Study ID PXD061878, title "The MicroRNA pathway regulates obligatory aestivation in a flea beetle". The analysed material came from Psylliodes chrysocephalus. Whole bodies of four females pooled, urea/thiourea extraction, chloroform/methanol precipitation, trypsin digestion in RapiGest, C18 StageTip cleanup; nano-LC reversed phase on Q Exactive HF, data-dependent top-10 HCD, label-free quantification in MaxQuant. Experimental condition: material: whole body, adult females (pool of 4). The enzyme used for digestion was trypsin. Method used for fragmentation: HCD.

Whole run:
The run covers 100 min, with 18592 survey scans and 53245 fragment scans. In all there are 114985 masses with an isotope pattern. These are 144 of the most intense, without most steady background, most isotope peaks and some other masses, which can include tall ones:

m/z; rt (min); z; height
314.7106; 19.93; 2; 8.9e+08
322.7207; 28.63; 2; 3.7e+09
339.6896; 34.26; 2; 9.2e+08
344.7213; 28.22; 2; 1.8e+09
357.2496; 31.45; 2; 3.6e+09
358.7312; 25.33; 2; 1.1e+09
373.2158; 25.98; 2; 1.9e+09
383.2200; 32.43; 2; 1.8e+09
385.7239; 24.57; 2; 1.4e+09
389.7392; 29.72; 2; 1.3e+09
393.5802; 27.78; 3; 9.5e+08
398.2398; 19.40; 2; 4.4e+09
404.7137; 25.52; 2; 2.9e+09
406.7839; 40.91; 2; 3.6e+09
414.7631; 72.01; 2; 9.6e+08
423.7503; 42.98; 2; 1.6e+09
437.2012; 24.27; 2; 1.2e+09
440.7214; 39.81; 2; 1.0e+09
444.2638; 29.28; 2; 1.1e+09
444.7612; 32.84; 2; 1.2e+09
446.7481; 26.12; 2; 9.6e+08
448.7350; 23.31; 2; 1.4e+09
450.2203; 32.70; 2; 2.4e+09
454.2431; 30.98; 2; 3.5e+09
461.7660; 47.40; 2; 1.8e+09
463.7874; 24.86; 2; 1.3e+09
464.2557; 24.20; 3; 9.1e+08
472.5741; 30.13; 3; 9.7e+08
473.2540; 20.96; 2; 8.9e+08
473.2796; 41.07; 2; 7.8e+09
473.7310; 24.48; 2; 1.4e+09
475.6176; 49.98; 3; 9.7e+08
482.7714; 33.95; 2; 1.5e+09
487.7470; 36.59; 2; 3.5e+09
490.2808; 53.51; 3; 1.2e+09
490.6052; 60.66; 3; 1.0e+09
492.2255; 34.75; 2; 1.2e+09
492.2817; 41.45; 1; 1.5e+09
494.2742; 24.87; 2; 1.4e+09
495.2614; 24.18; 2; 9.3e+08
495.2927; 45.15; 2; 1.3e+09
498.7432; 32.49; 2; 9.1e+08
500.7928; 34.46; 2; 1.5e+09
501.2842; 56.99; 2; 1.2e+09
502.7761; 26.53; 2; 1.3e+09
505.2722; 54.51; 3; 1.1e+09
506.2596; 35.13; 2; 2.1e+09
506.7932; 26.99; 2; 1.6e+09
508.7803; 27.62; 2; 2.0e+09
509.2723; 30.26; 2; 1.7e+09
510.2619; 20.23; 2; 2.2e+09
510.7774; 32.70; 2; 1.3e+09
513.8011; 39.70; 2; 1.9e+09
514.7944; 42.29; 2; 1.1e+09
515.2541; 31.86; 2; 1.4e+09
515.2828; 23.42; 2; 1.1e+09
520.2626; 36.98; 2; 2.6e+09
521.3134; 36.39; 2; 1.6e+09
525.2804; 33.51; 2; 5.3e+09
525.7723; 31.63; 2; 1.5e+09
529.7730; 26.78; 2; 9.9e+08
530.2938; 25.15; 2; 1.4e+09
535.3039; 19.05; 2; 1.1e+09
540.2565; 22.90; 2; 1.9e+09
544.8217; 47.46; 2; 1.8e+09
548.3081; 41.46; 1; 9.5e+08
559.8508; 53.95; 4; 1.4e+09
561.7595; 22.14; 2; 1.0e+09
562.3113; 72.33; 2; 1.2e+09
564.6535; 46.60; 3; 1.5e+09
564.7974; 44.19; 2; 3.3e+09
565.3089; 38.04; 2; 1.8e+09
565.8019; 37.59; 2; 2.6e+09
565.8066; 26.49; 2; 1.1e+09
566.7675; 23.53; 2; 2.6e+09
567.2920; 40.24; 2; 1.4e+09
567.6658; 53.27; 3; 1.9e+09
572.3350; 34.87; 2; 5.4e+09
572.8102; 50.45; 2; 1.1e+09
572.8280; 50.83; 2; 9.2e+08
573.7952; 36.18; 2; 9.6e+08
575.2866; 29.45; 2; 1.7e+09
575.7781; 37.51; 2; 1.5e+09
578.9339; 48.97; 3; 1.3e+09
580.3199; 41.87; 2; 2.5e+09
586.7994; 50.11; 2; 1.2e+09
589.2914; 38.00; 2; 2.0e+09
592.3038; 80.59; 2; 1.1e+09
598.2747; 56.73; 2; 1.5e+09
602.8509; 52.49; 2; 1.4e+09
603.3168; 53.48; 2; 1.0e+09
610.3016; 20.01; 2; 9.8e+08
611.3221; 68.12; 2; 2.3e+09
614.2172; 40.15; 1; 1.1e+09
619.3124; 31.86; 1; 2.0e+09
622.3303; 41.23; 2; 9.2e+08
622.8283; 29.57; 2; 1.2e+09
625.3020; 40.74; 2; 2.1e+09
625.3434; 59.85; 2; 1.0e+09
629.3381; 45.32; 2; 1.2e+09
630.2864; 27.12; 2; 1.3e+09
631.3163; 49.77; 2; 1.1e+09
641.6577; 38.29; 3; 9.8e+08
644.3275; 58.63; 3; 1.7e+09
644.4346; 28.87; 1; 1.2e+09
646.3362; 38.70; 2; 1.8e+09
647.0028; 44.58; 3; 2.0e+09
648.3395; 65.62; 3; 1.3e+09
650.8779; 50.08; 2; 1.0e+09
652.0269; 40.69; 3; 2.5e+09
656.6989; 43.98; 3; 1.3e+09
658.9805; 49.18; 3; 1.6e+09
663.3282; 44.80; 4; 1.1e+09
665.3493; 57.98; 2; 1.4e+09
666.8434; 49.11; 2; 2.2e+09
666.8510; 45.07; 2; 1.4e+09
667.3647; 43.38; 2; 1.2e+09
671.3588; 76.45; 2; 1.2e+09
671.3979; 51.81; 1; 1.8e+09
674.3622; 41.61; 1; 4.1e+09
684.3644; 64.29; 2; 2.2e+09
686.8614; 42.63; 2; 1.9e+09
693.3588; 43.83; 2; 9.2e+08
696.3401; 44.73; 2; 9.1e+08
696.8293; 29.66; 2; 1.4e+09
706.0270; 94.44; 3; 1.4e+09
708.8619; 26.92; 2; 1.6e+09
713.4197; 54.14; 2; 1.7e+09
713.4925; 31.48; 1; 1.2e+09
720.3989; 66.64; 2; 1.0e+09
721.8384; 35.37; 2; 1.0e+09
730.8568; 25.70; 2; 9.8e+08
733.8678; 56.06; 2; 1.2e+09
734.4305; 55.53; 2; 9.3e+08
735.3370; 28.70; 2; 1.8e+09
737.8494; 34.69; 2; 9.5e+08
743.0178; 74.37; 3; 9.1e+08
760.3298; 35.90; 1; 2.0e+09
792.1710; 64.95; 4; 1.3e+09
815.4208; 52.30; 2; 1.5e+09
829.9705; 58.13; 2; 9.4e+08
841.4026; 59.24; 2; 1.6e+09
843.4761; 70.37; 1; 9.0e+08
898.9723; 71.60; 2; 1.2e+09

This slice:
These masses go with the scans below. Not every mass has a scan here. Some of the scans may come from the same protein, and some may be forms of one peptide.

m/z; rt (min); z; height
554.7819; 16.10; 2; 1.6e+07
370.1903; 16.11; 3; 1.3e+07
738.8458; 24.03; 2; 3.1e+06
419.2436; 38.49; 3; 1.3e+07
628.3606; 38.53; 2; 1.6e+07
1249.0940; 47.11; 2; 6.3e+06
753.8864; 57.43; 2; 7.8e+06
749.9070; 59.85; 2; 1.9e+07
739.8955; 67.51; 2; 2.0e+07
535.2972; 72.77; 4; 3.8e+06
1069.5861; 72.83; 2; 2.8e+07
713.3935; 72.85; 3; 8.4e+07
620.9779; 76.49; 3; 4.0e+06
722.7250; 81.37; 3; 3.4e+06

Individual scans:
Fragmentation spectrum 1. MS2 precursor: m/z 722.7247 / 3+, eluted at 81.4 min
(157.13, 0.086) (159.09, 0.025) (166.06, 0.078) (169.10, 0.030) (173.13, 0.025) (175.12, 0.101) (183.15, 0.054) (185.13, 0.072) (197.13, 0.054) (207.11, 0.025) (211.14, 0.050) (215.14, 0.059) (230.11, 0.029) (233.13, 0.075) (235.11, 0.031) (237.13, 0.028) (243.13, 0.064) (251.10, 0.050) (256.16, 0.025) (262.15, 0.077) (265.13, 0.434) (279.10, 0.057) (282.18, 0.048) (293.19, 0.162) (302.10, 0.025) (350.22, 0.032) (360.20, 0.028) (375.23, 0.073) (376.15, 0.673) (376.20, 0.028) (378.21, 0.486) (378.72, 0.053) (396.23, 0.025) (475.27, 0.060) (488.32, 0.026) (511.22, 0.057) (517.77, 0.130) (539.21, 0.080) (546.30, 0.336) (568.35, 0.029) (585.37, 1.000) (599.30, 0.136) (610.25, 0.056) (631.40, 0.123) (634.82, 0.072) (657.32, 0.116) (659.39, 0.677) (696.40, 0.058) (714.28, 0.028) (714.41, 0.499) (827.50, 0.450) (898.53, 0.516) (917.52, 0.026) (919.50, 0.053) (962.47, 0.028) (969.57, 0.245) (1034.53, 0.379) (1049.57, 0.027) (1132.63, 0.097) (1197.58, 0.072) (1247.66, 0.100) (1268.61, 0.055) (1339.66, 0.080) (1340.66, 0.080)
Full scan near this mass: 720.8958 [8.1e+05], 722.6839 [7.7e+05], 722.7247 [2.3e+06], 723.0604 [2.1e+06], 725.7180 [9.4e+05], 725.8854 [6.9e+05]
Fragment ions: 175.12 is y1; 262.15 is y2; 375.23 is y3; 488.32 is y4; 585.37 is y5; 293.19 is y5^2; 714.41 is y6; 827.50 is y7; 898.53 is y8; 969.57 is y9; 1132.63 is y10; 1247.66 is y11; 166.06 is b1; 265.13 is b2; 378.21 is b3; 475.27 is b4; 546.30 is b5; 659.39 is b6; 378.72 is b7^2; 919.50 is b8; 1034.53 is b9; 517.77 is b9^2; 599.30 is b10^2; 634.82 is b11^2; 1339.66 is b12; 568.35 is y5-NH3; 360.20 is b3-H2O; 237.13 is a2; 350.22 is a3; 157.13 is int(AL-CO); 169.10 is int(PA); 183.15 is int(LP-CO); 185.13 is int(AL); 207.11 is int(YA-CO); 211.14 is int(LP); 215.14 is int(LE-CO); 235.11 is int(YA); 243.13 is int(LE); 251.10 is int(YD-CO); 256.16 is int(AAL); 279.10 is int(YD); 282.18 is int(LPA); 376.15 is int(PYD); 539.21 is int(PYDY); 610.25 is int(PYDYA); 657.32 is int(PALPYD); 1340.66 is b12 M+1
Assignment: (+27.99)-HVLPALPYDYAALEPIISR (confidence 75%)
Source protein: Superoxide dismutase (PSYICH_LOCUS7452, A0A9P0CQ10), if the peptide is right

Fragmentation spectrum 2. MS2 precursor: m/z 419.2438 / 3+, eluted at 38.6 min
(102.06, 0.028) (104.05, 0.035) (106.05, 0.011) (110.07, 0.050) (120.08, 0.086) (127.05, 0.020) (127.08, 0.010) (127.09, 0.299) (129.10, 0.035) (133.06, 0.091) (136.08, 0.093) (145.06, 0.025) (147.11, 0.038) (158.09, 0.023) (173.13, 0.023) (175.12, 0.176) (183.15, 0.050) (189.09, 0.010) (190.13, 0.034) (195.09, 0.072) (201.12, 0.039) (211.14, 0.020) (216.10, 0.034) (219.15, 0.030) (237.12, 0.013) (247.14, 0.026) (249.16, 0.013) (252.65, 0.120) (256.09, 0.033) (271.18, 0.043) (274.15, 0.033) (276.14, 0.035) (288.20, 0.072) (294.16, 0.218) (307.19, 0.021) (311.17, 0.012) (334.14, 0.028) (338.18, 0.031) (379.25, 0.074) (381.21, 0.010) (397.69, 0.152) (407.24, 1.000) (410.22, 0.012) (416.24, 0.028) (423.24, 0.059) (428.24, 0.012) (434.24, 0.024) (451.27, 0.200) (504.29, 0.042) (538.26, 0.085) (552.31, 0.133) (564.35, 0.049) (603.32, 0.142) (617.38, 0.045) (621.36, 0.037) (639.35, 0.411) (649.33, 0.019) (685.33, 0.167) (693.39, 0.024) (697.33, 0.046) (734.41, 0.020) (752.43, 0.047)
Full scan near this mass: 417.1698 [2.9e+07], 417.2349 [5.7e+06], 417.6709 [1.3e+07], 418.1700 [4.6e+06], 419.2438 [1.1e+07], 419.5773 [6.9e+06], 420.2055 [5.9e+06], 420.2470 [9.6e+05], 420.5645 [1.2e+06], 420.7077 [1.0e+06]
Fragment ions: 175.12 is y1; 288.20 is y2; 451.27 is y3; 552.31 is y4; 639.35 is y5; 752.43 is y6; 195.09 is b2; 294.16 is b3; 407.24 is b4; 504.29 is b5; 252.65 is b5^2; 617.38 is b6; 158.09 is y1-NH3; 271.18 is y2-NH3; 434.24 is y3-NH3; 311.17 is y5-H2O^2; 734.41 is y6-H2O; 416.24 is y7-H2O^2; 276.14 is b3-H2O; 379.25 is a4; 173.13 is int(LS-CO); 183.15 is int(IP-CO); 189.09 is int(ST); 201.12 is int(LS); 211.14 is int(IP); 110.07 is H immonium; 136.08 is Y immonium
Assignment: HGVIPLSTYLR (confidence 99%)
Source protein: Large ribosomal subunit protein eL21 (PSYICH_LOCUS839, A0A9P0G1U1)

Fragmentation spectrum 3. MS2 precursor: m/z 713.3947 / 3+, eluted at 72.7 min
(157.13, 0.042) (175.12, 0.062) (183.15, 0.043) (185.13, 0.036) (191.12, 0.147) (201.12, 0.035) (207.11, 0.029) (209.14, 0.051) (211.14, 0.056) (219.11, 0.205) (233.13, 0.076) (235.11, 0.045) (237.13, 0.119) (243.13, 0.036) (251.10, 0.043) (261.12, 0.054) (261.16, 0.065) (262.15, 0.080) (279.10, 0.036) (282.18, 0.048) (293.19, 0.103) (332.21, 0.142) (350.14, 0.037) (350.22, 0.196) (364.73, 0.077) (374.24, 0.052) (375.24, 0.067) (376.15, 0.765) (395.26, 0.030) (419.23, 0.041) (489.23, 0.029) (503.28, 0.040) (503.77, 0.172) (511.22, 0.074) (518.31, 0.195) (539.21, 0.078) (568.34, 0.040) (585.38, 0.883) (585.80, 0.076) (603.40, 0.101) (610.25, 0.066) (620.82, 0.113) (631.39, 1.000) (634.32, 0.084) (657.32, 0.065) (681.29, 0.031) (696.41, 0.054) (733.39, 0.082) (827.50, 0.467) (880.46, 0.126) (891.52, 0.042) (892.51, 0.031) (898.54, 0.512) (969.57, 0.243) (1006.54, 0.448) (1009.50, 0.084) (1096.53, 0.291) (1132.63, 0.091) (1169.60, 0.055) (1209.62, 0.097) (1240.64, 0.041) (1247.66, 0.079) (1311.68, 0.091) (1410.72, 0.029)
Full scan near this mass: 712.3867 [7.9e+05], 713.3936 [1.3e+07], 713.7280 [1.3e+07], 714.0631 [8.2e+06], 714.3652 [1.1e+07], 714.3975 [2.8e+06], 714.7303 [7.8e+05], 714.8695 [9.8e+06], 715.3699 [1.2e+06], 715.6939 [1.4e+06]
Fragment ions: 175.12 is y1; 262.15 is y2; 375.24 is y3; 585.38 is y5; 293.19 is y5^2; 827.50 is y7; 898.54 is y8; 969.57 is y9; 1132.63 is y10; 1247.66 is y11; 1410.72 is y12; 237.13 is b2; 350.22 is b3; 518.31 is b5; 631.39 is b6; 364.73 is b7^2; 1006.54 is b9; 503.77 is b9^2; 1169.60 is b10; 1240.64 is b11; 620.82 is b11^2; 1311.68 is b12; 568.34 is y5-NH3; 696.41 is y6-H2O; 332.21 is b3-H2O; 209.14 is a2; 603.40 is a6; 157.13 is int(AL-CO); 183.15 is int(LP-CO); 185.13 is int(AL); 201.12 is int(IS); 207.11 is int(YA-CO); 211.14 is int(LP); 233.13 is int(PY-CO); 235.11 is int(YA); 243.13 is int(LE); 251.10 is int(YD-CO); 261.12 is int(PY); 279.10 is int(YD); 282.18 is int(LPA); 376.15 is int(PYD); 395.26 is int(LPAL); 489.23 is int(LPYD); 539.21 is int(PYDY); 610.25 is int(PYDYA); 657.32 is int(PALPYD); 681.29 is int(PYDYAA)
Assignment: HVLPALPYDYAALEPIISR (confidence 99%)
Source protein: Superoxide dismutase (PSYICH_LOCUS7452, A0A9P0CQ10)
Probably mixed in: AFISEFVMEIGGK (2+, m/z 714.36): 219.11 is b2; 261.16 is y3; 374.24 is y4; 419.23 is b4; 503.28 is y5; 634.32 is y6; 733.39 is y7; 880.46 is y8; 1009.50 is y9; 1096.53 is y10; 1209.62 is y11

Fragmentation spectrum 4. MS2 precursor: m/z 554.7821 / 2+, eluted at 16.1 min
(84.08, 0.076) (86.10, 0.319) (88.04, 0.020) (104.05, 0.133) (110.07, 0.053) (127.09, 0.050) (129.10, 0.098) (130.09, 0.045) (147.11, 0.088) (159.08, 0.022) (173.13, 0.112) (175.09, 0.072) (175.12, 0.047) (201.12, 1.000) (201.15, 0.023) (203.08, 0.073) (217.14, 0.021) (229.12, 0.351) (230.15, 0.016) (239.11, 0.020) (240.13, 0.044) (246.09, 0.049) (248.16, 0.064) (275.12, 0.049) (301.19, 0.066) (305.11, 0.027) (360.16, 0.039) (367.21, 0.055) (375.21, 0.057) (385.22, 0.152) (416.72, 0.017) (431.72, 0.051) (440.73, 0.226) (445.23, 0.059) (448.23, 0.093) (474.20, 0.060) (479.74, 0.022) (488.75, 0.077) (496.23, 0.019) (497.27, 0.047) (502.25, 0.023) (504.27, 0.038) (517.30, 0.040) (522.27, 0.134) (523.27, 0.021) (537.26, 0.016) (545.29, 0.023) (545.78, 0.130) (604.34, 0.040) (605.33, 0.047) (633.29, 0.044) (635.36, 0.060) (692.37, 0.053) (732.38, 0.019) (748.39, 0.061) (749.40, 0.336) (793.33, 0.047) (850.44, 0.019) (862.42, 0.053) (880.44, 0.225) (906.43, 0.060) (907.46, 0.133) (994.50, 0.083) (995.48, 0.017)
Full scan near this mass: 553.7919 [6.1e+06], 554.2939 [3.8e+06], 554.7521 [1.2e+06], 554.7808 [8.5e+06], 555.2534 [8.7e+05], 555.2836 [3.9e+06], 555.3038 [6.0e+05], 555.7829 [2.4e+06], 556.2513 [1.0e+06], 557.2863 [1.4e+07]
Fragment ions: 147.11 is y1; 248.16 is y2; 385.22 is y3; 522.27 is y4; 635.36 is y5; 749.40 is y6; 375.21 is y6^2; 880.44 is y7; 440.73 is y7^2; 497.27 is y8^2; 229.12 is b2; 360.16 is b3; 474.20 is b4; 129.10 is y1-H2O; 130.09 is y1-NH3; 230.15 is y2-H2O; 367.21 is y3-H2O; 504.27 is y4-H2O; 732.38 is y6-NH3; 862.42 is y7-H2O; 431.72 is y7-H2O^2; 488.75 is y8-NH3^2; 88.04 is a1; 201.12 is a2; 545.78 is precursor-H2O^2; 239.11 is int(HT); 246.09 is int(MN); 275.12 is int(HH); 496.23 is int(MNIH); 502.25 is int(NIHH); 84.08 is K-NH3 immonium; 86.10 is L/I immonium; 104.05 is M immonium; 110.07 is H immonium
Assignment: DIMNIHHTK (confidence 99%)
Source protein: Superoxide dismutase (PSYICH_LOCUS7452, A0A9P0CQ10)

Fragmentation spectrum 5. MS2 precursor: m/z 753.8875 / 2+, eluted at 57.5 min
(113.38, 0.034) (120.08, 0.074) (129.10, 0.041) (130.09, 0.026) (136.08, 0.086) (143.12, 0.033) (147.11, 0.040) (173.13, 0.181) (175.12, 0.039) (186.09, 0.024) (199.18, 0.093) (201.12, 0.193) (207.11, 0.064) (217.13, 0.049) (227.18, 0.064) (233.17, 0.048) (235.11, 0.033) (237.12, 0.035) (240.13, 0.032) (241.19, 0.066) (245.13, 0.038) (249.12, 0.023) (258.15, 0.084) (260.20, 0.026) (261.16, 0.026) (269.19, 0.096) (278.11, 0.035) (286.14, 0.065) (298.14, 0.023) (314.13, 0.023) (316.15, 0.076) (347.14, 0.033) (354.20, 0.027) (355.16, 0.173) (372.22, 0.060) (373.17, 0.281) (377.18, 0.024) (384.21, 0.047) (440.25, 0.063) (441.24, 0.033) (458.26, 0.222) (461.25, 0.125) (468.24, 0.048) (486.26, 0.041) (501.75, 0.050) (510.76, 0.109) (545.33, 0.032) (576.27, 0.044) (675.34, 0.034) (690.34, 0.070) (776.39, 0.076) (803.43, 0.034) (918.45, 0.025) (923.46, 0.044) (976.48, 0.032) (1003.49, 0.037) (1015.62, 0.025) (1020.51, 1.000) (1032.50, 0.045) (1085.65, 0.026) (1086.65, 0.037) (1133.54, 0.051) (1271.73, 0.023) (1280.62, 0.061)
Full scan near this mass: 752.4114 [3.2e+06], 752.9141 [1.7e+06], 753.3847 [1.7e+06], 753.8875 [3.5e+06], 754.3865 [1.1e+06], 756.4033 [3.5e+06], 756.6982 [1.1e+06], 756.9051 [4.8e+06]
Fragment ions: 175.12 is y1; 461.25 is y4; 576.27 is y5; 675.34 is y6; 776.39 is y7; 923.46 is y8; 1020.51 is y9; 510.76 is y9^2; 201.12 is b2; 316.15 is b3; 373.17 is b4; 486.26 is b5; 1003.49 is y9-NH3; 501.75 is y9-H2O^2; 298.14 is b3-H2O; 355.16 is b4-H2O; 468.24 is b5-H2O; 173.13 is a2; 458.26 is a5; 217.13 is int(PF-CO); 245.13 is int(PF); 249.12 is int(FT); 286.14 is int(LDG); 120.08 is F immonium
Assignment: SLDGIPFTVDATNR with an M+1 precursor (confidence 99%)
Source protein: LIM zinc-binding domain-containing protein (PSYICH_LOCUS14485, A0A9P0GM57)

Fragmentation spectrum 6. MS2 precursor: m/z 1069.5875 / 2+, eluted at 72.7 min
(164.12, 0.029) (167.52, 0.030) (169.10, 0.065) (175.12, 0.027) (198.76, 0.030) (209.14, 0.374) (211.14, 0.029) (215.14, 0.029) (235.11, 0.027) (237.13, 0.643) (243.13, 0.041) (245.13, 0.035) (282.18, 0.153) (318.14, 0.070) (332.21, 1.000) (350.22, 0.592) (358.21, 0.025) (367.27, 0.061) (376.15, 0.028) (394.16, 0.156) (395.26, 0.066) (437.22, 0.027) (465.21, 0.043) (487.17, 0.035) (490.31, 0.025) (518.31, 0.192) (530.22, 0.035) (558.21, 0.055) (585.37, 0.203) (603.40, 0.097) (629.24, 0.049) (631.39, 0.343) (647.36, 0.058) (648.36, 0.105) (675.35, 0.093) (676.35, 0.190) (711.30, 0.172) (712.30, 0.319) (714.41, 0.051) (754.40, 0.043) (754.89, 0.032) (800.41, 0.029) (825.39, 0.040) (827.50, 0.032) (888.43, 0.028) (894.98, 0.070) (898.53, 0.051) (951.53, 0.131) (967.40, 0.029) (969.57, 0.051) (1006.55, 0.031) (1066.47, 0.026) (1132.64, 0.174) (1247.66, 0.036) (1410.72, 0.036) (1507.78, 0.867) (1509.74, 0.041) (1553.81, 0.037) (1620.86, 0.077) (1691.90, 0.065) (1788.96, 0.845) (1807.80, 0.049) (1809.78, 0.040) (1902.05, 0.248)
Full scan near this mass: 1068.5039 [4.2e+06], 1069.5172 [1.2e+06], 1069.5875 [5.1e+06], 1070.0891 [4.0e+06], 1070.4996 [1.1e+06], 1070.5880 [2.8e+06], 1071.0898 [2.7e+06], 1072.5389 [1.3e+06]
Same neutral mass as scan 3, at another charge and at about the same time. The peaks in common include scan 3's y1, y5, y7, y8, y9, y10, y11 and y12.
Fragment ions: 175.12 is y1; 585.37 is y5; 714.41 is y6; 827.50 is y7; 898.53 is y8; 969.57 is y9; 1132.64 is y10; 1247.66 is y11; 1410.72 is y12; 1507.78 is y13; 1620.86 is y14; 1691.90 is y15; 1788.96 is y16; 894.98 is y16^2; 1902.05 is y17; 951.53 is y17^2; 237.13 is b2; 350.22 is b3; 518.31 is b5; 631.39 is b6; 1553.81 is b14; 358.21 is y3-NH3; 332.21 is b3-H2O; 209.14 is a2; 490.31 is a5; 603.40 is a6; 169.10 is int(PA); 211.14 is int(LP); 215.14 is int(LE-CO); 235.11 is int(YA); 243.13 is int(LE); 282.18 is int(LPA); 376.15 is int(PYD); 395.26 is int(LPAL)
Assignment: HVLPALPYDYAALEPIISR (confidence 99%)
Source protein: Superoxide dismutase (PSYICH_LOCUS7452, A0A9P0CQ10)

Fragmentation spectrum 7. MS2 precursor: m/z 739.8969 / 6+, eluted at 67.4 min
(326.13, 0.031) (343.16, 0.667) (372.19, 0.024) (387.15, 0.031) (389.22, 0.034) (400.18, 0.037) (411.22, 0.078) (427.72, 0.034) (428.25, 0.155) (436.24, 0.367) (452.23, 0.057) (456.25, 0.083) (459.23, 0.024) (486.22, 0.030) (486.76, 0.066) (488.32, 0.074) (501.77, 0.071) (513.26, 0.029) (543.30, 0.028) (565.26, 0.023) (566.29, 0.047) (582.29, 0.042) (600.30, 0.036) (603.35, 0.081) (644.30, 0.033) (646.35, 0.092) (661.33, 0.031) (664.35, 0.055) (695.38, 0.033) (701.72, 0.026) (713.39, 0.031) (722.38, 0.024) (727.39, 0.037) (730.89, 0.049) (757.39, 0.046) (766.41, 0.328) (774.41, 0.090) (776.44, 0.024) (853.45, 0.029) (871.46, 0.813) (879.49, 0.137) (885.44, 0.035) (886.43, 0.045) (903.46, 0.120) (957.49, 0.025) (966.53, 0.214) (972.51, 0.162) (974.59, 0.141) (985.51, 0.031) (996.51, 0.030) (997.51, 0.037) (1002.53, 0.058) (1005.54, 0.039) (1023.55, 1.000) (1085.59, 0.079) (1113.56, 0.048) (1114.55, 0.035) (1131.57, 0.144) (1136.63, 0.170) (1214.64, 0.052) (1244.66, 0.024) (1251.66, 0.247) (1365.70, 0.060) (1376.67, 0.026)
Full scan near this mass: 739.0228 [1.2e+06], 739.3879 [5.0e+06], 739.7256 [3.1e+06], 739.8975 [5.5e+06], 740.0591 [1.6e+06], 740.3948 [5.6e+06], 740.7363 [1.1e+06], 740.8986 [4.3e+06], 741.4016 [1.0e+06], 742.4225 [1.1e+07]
Fragment ions: nothing assigned
Assignment: no peptide assigned

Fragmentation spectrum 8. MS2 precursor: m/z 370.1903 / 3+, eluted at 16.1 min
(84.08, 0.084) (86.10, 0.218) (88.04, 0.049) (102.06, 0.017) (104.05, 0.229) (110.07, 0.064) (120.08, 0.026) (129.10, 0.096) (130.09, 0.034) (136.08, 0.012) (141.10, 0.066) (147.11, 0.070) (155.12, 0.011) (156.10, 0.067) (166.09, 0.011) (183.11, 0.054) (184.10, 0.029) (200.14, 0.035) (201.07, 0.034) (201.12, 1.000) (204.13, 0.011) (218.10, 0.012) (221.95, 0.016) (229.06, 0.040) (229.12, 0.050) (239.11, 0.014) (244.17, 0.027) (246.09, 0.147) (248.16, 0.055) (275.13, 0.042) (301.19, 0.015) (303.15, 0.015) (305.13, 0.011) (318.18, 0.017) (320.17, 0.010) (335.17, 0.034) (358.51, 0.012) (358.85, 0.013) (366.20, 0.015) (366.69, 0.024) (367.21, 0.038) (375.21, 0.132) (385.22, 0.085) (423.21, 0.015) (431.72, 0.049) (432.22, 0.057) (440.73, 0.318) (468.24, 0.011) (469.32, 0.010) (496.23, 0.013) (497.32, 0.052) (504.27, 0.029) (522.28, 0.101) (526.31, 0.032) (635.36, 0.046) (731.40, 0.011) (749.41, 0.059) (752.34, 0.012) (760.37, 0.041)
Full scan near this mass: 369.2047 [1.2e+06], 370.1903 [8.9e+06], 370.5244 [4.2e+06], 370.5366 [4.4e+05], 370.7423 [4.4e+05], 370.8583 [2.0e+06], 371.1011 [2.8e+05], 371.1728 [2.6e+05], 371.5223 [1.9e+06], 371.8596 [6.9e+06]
Same neutral mass as scan 4, in a different charge state and at about the same time. Shared peaks include scan 4's y1, y2, y3, y4, y5, y6, y6^2 and y7^2.
Fragment ions: 147.11 is y1; 248.16 is y2; 385.22 is y3; 522.28 is y4; 635.36 is y5; 318.18 is y5^2; 749.41 is y6; 375.21 is y6^2; 440.73 is y7^2; 229.12 is b2; 129.10 is y1-H2O; 130.09 is y1-NH3; 367.21 is y3-H2O; 504.27 is y4-H2O; 731.40 is y6-H2O; 366.20 is y6-H2O^2; 366.69 is y6-NH3^2; 431.72 is y7-H2O^2; 88.04 is a1; 201.12 is a2; 218.10 is int(MN-CO); 239.11 is int(HT); 246.09 is int(MN); 275.13 is int(HH); 496.23 is int(MNIH); 84.08 is K-NH3 immonium; 86.10 is L/I immonium; 104.05 is M immonium; 110.07 is H immonium
Assignment: DIMNIHHTK (confidence 99%)
Source protein: Superoxide dismutase (PSYICH_LOCUS7452, A0A9P0CQ10)

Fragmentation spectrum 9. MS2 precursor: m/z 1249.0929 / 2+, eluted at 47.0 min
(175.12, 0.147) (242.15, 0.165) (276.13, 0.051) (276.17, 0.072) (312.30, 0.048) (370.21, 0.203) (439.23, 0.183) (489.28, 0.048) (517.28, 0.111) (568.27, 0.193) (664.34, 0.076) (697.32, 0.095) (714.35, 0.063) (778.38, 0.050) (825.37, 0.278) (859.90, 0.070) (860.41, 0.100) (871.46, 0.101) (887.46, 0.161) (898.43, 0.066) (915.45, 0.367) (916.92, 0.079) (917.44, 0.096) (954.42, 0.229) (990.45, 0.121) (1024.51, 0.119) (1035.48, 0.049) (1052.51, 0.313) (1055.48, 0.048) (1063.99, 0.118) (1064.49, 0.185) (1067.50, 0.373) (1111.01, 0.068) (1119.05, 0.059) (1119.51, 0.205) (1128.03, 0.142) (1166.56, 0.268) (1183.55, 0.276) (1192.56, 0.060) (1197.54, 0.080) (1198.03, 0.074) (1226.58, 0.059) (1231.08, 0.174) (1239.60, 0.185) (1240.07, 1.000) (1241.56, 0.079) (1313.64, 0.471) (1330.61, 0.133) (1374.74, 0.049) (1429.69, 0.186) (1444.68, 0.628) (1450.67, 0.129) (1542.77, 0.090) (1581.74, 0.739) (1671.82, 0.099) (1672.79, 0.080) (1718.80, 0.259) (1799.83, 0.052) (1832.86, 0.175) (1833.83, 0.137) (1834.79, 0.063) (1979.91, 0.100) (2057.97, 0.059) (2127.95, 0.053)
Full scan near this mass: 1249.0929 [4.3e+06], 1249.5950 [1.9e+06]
Fragment ions: nothing assigned
Assignment: not identified
Several fragments fit a peptide of similar m/z: LQQFFNHHMFVLEQEEYTR (2+, m/z 1248.59): 175.12 is y1; 242.15 is b2; 276.17 is y2; 370.21 is b3; 439.23 is y3; 517.28 is b4; 568.27 is y4; 664.34 is b5; 697.32 is y5; 825.37 is y6; 915.45 is b7; 954.42 is y7; 1052.51 is b8; 1067.50 is y8; 1166.56 is y9; 1183.55 is b9; 1313.64 is y10; 1330.61 is b10; 1429.69 is b11; 1444.68 is y11; 1542.77 is b12; 1581.74 is y12; 1671.82 is b13; 1718.80 is y13; 1979.91 is y15

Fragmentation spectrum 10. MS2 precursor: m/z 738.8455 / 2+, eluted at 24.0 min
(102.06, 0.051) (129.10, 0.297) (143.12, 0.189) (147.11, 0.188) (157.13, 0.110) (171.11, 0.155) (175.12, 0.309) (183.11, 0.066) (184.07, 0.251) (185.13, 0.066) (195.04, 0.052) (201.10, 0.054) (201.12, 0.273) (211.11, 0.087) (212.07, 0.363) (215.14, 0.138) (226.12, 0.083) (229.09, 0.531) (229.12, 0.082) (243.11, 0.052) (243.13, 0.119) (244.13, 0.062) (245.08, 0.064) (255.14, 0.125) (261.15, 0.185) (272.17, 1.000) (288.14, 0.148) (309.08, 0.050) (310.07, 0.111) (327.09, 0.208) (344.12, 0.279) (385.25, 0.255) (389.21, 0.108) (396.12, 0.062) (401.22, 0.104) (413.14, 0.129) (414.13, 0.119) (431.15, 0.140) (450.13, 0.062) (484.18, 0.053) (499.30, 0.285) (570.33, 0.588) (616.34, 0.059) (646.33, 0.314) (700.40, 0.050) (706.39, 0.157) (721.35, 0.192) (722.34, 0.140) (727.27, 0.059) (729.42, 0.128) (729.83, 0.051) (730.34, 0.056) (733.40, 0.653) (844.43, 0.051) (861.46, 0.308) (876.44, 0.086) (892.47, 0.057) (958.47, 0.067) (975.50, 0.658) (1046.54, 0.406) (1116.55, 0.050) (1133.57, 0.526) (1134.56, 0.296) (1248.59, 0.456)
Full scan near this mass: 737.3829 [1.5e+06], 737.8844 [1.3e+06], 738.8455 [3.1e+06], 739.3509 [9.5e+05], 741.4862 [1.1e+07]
Fragment ions: 175.12 is y1; 272.17 is y2; 385.25 is y3; 499.30 is y4; 570.33 is y5; 733.40 is y6; 861.46 is y7; 975.50 is y8; 1046.54 is y9; 1133.57 is y10; 1248.59 is y11; 229.09 is b2; 344.12 is b3; 431.15 is b4; 255.14 is y2-NH3; 844.43 is y7-NH3; 958.47 is y8-NH3; 1116.55 is y10-NH3; 212.07 is b2-NH3; 327.09 is b3-NH3; 413.14 is b4-H2O; 414.13 is b4-NH3; 484.18 is b5-H2O; 727.27 is b7-NH3; 201.10 is a2; 729.83 is precursor-H2O^2; 730.34 is precursor-NH3^2; 243.11 is int(NQ)
Assignment: NNDSANQYANLPR (confidence 99%)
Source protein: LIM zinc-binding domain-containing protein (PSYICH_LOCUS14485, A0A9P0GM57)

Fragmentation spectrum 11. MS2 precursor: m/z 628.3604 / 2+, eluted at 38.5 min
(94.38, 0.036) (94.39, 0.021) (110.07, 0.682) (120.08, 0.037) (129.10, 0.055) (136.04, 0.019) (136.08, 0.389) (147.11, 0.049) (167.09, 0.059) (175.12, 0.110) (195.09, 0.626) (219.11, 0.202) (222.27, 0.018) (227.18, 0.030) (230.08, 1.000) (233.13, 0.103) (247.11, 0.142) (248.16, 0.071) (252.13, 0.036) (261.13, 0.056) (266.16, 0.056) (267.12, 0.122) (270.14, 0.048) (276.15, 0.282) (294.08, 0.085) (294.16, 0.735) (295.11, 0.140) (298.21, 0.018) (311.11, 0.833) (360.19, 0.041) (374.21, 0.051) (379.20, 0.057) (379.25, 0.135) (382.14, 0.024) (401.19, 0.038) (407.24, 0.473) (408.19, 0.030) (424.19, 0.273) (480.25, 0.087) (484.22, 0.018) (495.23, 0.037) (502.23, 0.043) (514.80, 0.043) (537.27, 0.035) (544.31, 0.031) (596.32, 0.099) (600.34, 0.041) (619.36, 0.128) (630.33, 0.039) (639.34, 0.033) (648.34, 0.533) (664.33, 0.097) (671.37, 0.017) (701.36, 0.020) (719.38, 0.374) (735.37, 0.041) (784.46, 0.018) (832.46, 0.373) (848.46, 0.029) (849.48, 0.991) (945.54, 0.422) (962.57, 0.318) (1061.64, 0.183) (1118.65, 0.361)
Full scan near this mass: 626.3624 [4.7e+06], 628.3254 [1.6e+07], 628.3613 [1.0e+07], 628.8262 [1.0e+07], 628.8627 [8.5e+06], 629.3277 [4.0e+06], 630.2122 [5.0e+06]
Same neutral mass as scan 2, in a different charge state and at about the same time. Recurring here: that scan's b2, b3, b4, y1 and y5.
Fragment ions: 175.12 is y1; 639.34 is y5; 849.48 is y7; 962.57 is y8; 1061.64 is y9; 1118.65 is y10; 195.09 is b2; 294.16 is b3; 407.24 is b4; 832.46 is y7-NH3; 945.54 is y8-NH3; 276.15 is b3-H2O; 167.09 is a2; 266.16 is a3; 379.25 is a4; 619.36 is precursor-H2O^2; 110.07 is H immonium; 136.08 is Y immonium
Assignment: HGVIPLSTYLR (confidence 99%)
Source protein: Large ribosomal subunit protein eL21 (PSYICH_LOCUS839, A0A9P0G1U1)
Probably mixed in: YM(+15.99)ILAPATMTK (2+, m/z 628.33): 147.11 is y1; 248.16 is y2; 311.11 is b2; 379.20 is y3; 424.19 is b3; 480.25 is y4; 537.27 is b4; 648.34 is y6; 719.38 is y7

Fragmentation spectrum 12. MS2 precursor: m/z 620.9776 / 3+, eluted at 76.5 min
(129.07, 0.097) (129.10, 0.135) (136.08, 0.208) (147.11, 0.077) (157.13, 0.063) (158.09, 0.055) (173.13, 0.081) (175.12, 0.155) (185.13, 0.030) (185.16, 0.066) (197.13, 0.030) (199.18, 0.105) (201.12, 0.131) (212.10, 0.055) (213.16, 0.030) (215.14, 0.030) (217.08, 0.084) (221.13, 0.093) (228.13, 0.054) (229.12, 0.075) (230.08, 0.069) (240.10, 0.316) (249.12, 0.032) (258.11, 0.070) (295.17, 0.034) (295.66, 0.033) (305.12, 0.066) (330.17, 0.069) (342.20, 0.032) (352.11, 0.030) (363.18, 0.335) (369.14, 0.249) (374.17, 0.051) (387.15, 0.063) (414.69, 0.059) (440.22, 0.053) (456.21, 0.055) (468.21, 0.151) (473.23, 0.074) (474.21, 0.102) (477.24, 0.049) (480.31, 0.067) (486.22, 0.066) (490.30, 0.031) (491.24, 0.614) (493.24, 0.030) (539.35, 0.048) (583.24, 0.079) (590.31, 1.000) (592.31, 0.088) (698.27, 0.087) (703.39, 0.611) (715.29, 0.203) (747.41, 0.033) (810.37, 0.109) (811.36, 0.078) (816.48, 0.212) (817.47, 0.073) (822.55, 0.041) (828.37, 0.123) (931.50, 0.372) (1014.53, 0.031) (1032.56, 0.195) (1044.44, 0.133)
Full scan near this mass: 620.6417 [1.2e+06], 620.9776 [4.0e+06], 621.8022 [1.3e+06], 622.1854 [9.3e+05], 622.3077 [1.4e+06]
Fragment ions: 175.12 is y1; 363.18 is y3; 491.24 is y4; 590.31 is y5; 295.66 is y5^2; 703.39 is y6; 816.48 is y7; 931.50 is y8; 1032.56 is y9; 258.11 is b2; 387.15 is b3; 486.22 is b4; 715.29 is b6; 828.37 is b7; 1044.44 is b9; 158.09 is y1-NH3; 473.23 is y4-H2O; 474.21 is y4-NH3; 240.10 is b2-H2O; 369.14 is b3-H2O; 468.21 is b4-H2O; 583.24 is b5-H2O; 698.27 is b6-NH3; 810.37 is b7-H2O; 185.16 is int(LV-CO); 197.13 is int(LT-H2O); 201.12 is int(EV-CO); 213.16 is int(LV); 215.14 is int(LT); 217.08 is int(TD); 228.13 is int(NL); 229.12 is int(EV); 230.08 is int(DN); 330.17 is int(LTD); 342.20 is int(DLL)
Assignment: EQEVDNLTDLLVQGMR with an M+1 precursor (confidence 99%)
Source protein: LIM zinc-binding domain-containing protein (PSYICH_LOCUS14485, A0A9P0GM57)

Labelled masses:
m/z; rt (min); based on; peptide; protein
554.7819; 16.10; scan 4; DIMNIHHTK; Superoxide dismutase (A0A9P0CQ10)
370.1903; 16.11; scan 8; DIMNIHHTK; Superoxide dismutase (A0A9P0CQ10)
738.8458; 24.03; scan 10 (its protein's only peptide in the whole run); NNDSANQYANLPR; LIM zinc-binding domain-containing protein (A0A9P0GM57) (rests on one peptide)
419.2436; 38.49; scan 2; HGVIPLSTYLR; Large ribosomal subunit protein eL21 (A0A9P0G1U1)
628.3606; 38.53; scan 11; HGVIPLSTYLR; Large ribosomal subunit protein eL21 (A0A9P0G1U1)
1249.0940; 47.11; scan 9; not assigned; -
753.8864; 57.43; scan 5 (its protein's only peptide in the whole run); SLDGIPFTVDATNR with an M+1 precursor; LIM zinc-binding domain-containing protein (A0A9P0GM57) (rests on one peptide)
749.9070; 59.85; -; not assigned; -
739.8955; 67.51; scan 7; not assigned; -
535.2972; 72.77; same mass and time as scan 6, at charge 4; HVLPALPYDYAALEPIISR; Superoxide dismutase (A0A9P0CQ10)
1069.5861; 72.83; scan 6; HVLPALPYDYAALEPIISR; Superoxide dismutase (A0A9P0CQ10)
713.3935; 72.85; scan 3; HVLPALPYDYAALEPIISR; Superoxide dismutase (A0A9P0CQ10)
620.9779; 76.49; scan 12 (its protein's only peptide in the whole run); EQEVDNLTDLLVQGMR with an M+1 precursor; LIM zinc-binding domain-containing protein (A0A9P0GM57) (rests on one peptide)
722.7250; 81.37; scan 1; (+27.99)-HVLPALPYDYAALEPIISR (uncertain); Superoxide dismutase (A0A9P0CQ10), if the peptide is right

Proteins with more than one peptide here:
- Scans 3, 4, 6 and 8: 2 peptides of Superoxide dismutase (PSYICH_LOCUS7452, A0A9P0CQ10). These scans cover residues 21-48 of its 216 residues. Scan 1 may belong here too.
- Scans 5, 10 and 12: 3 peptides of LIM zinc-binding domain-containing protein (PSYICH_LOCUS14485, A0A9P0GM57). These scans cover residues 107-119, 350-365 and 473-486 of its 578 residues.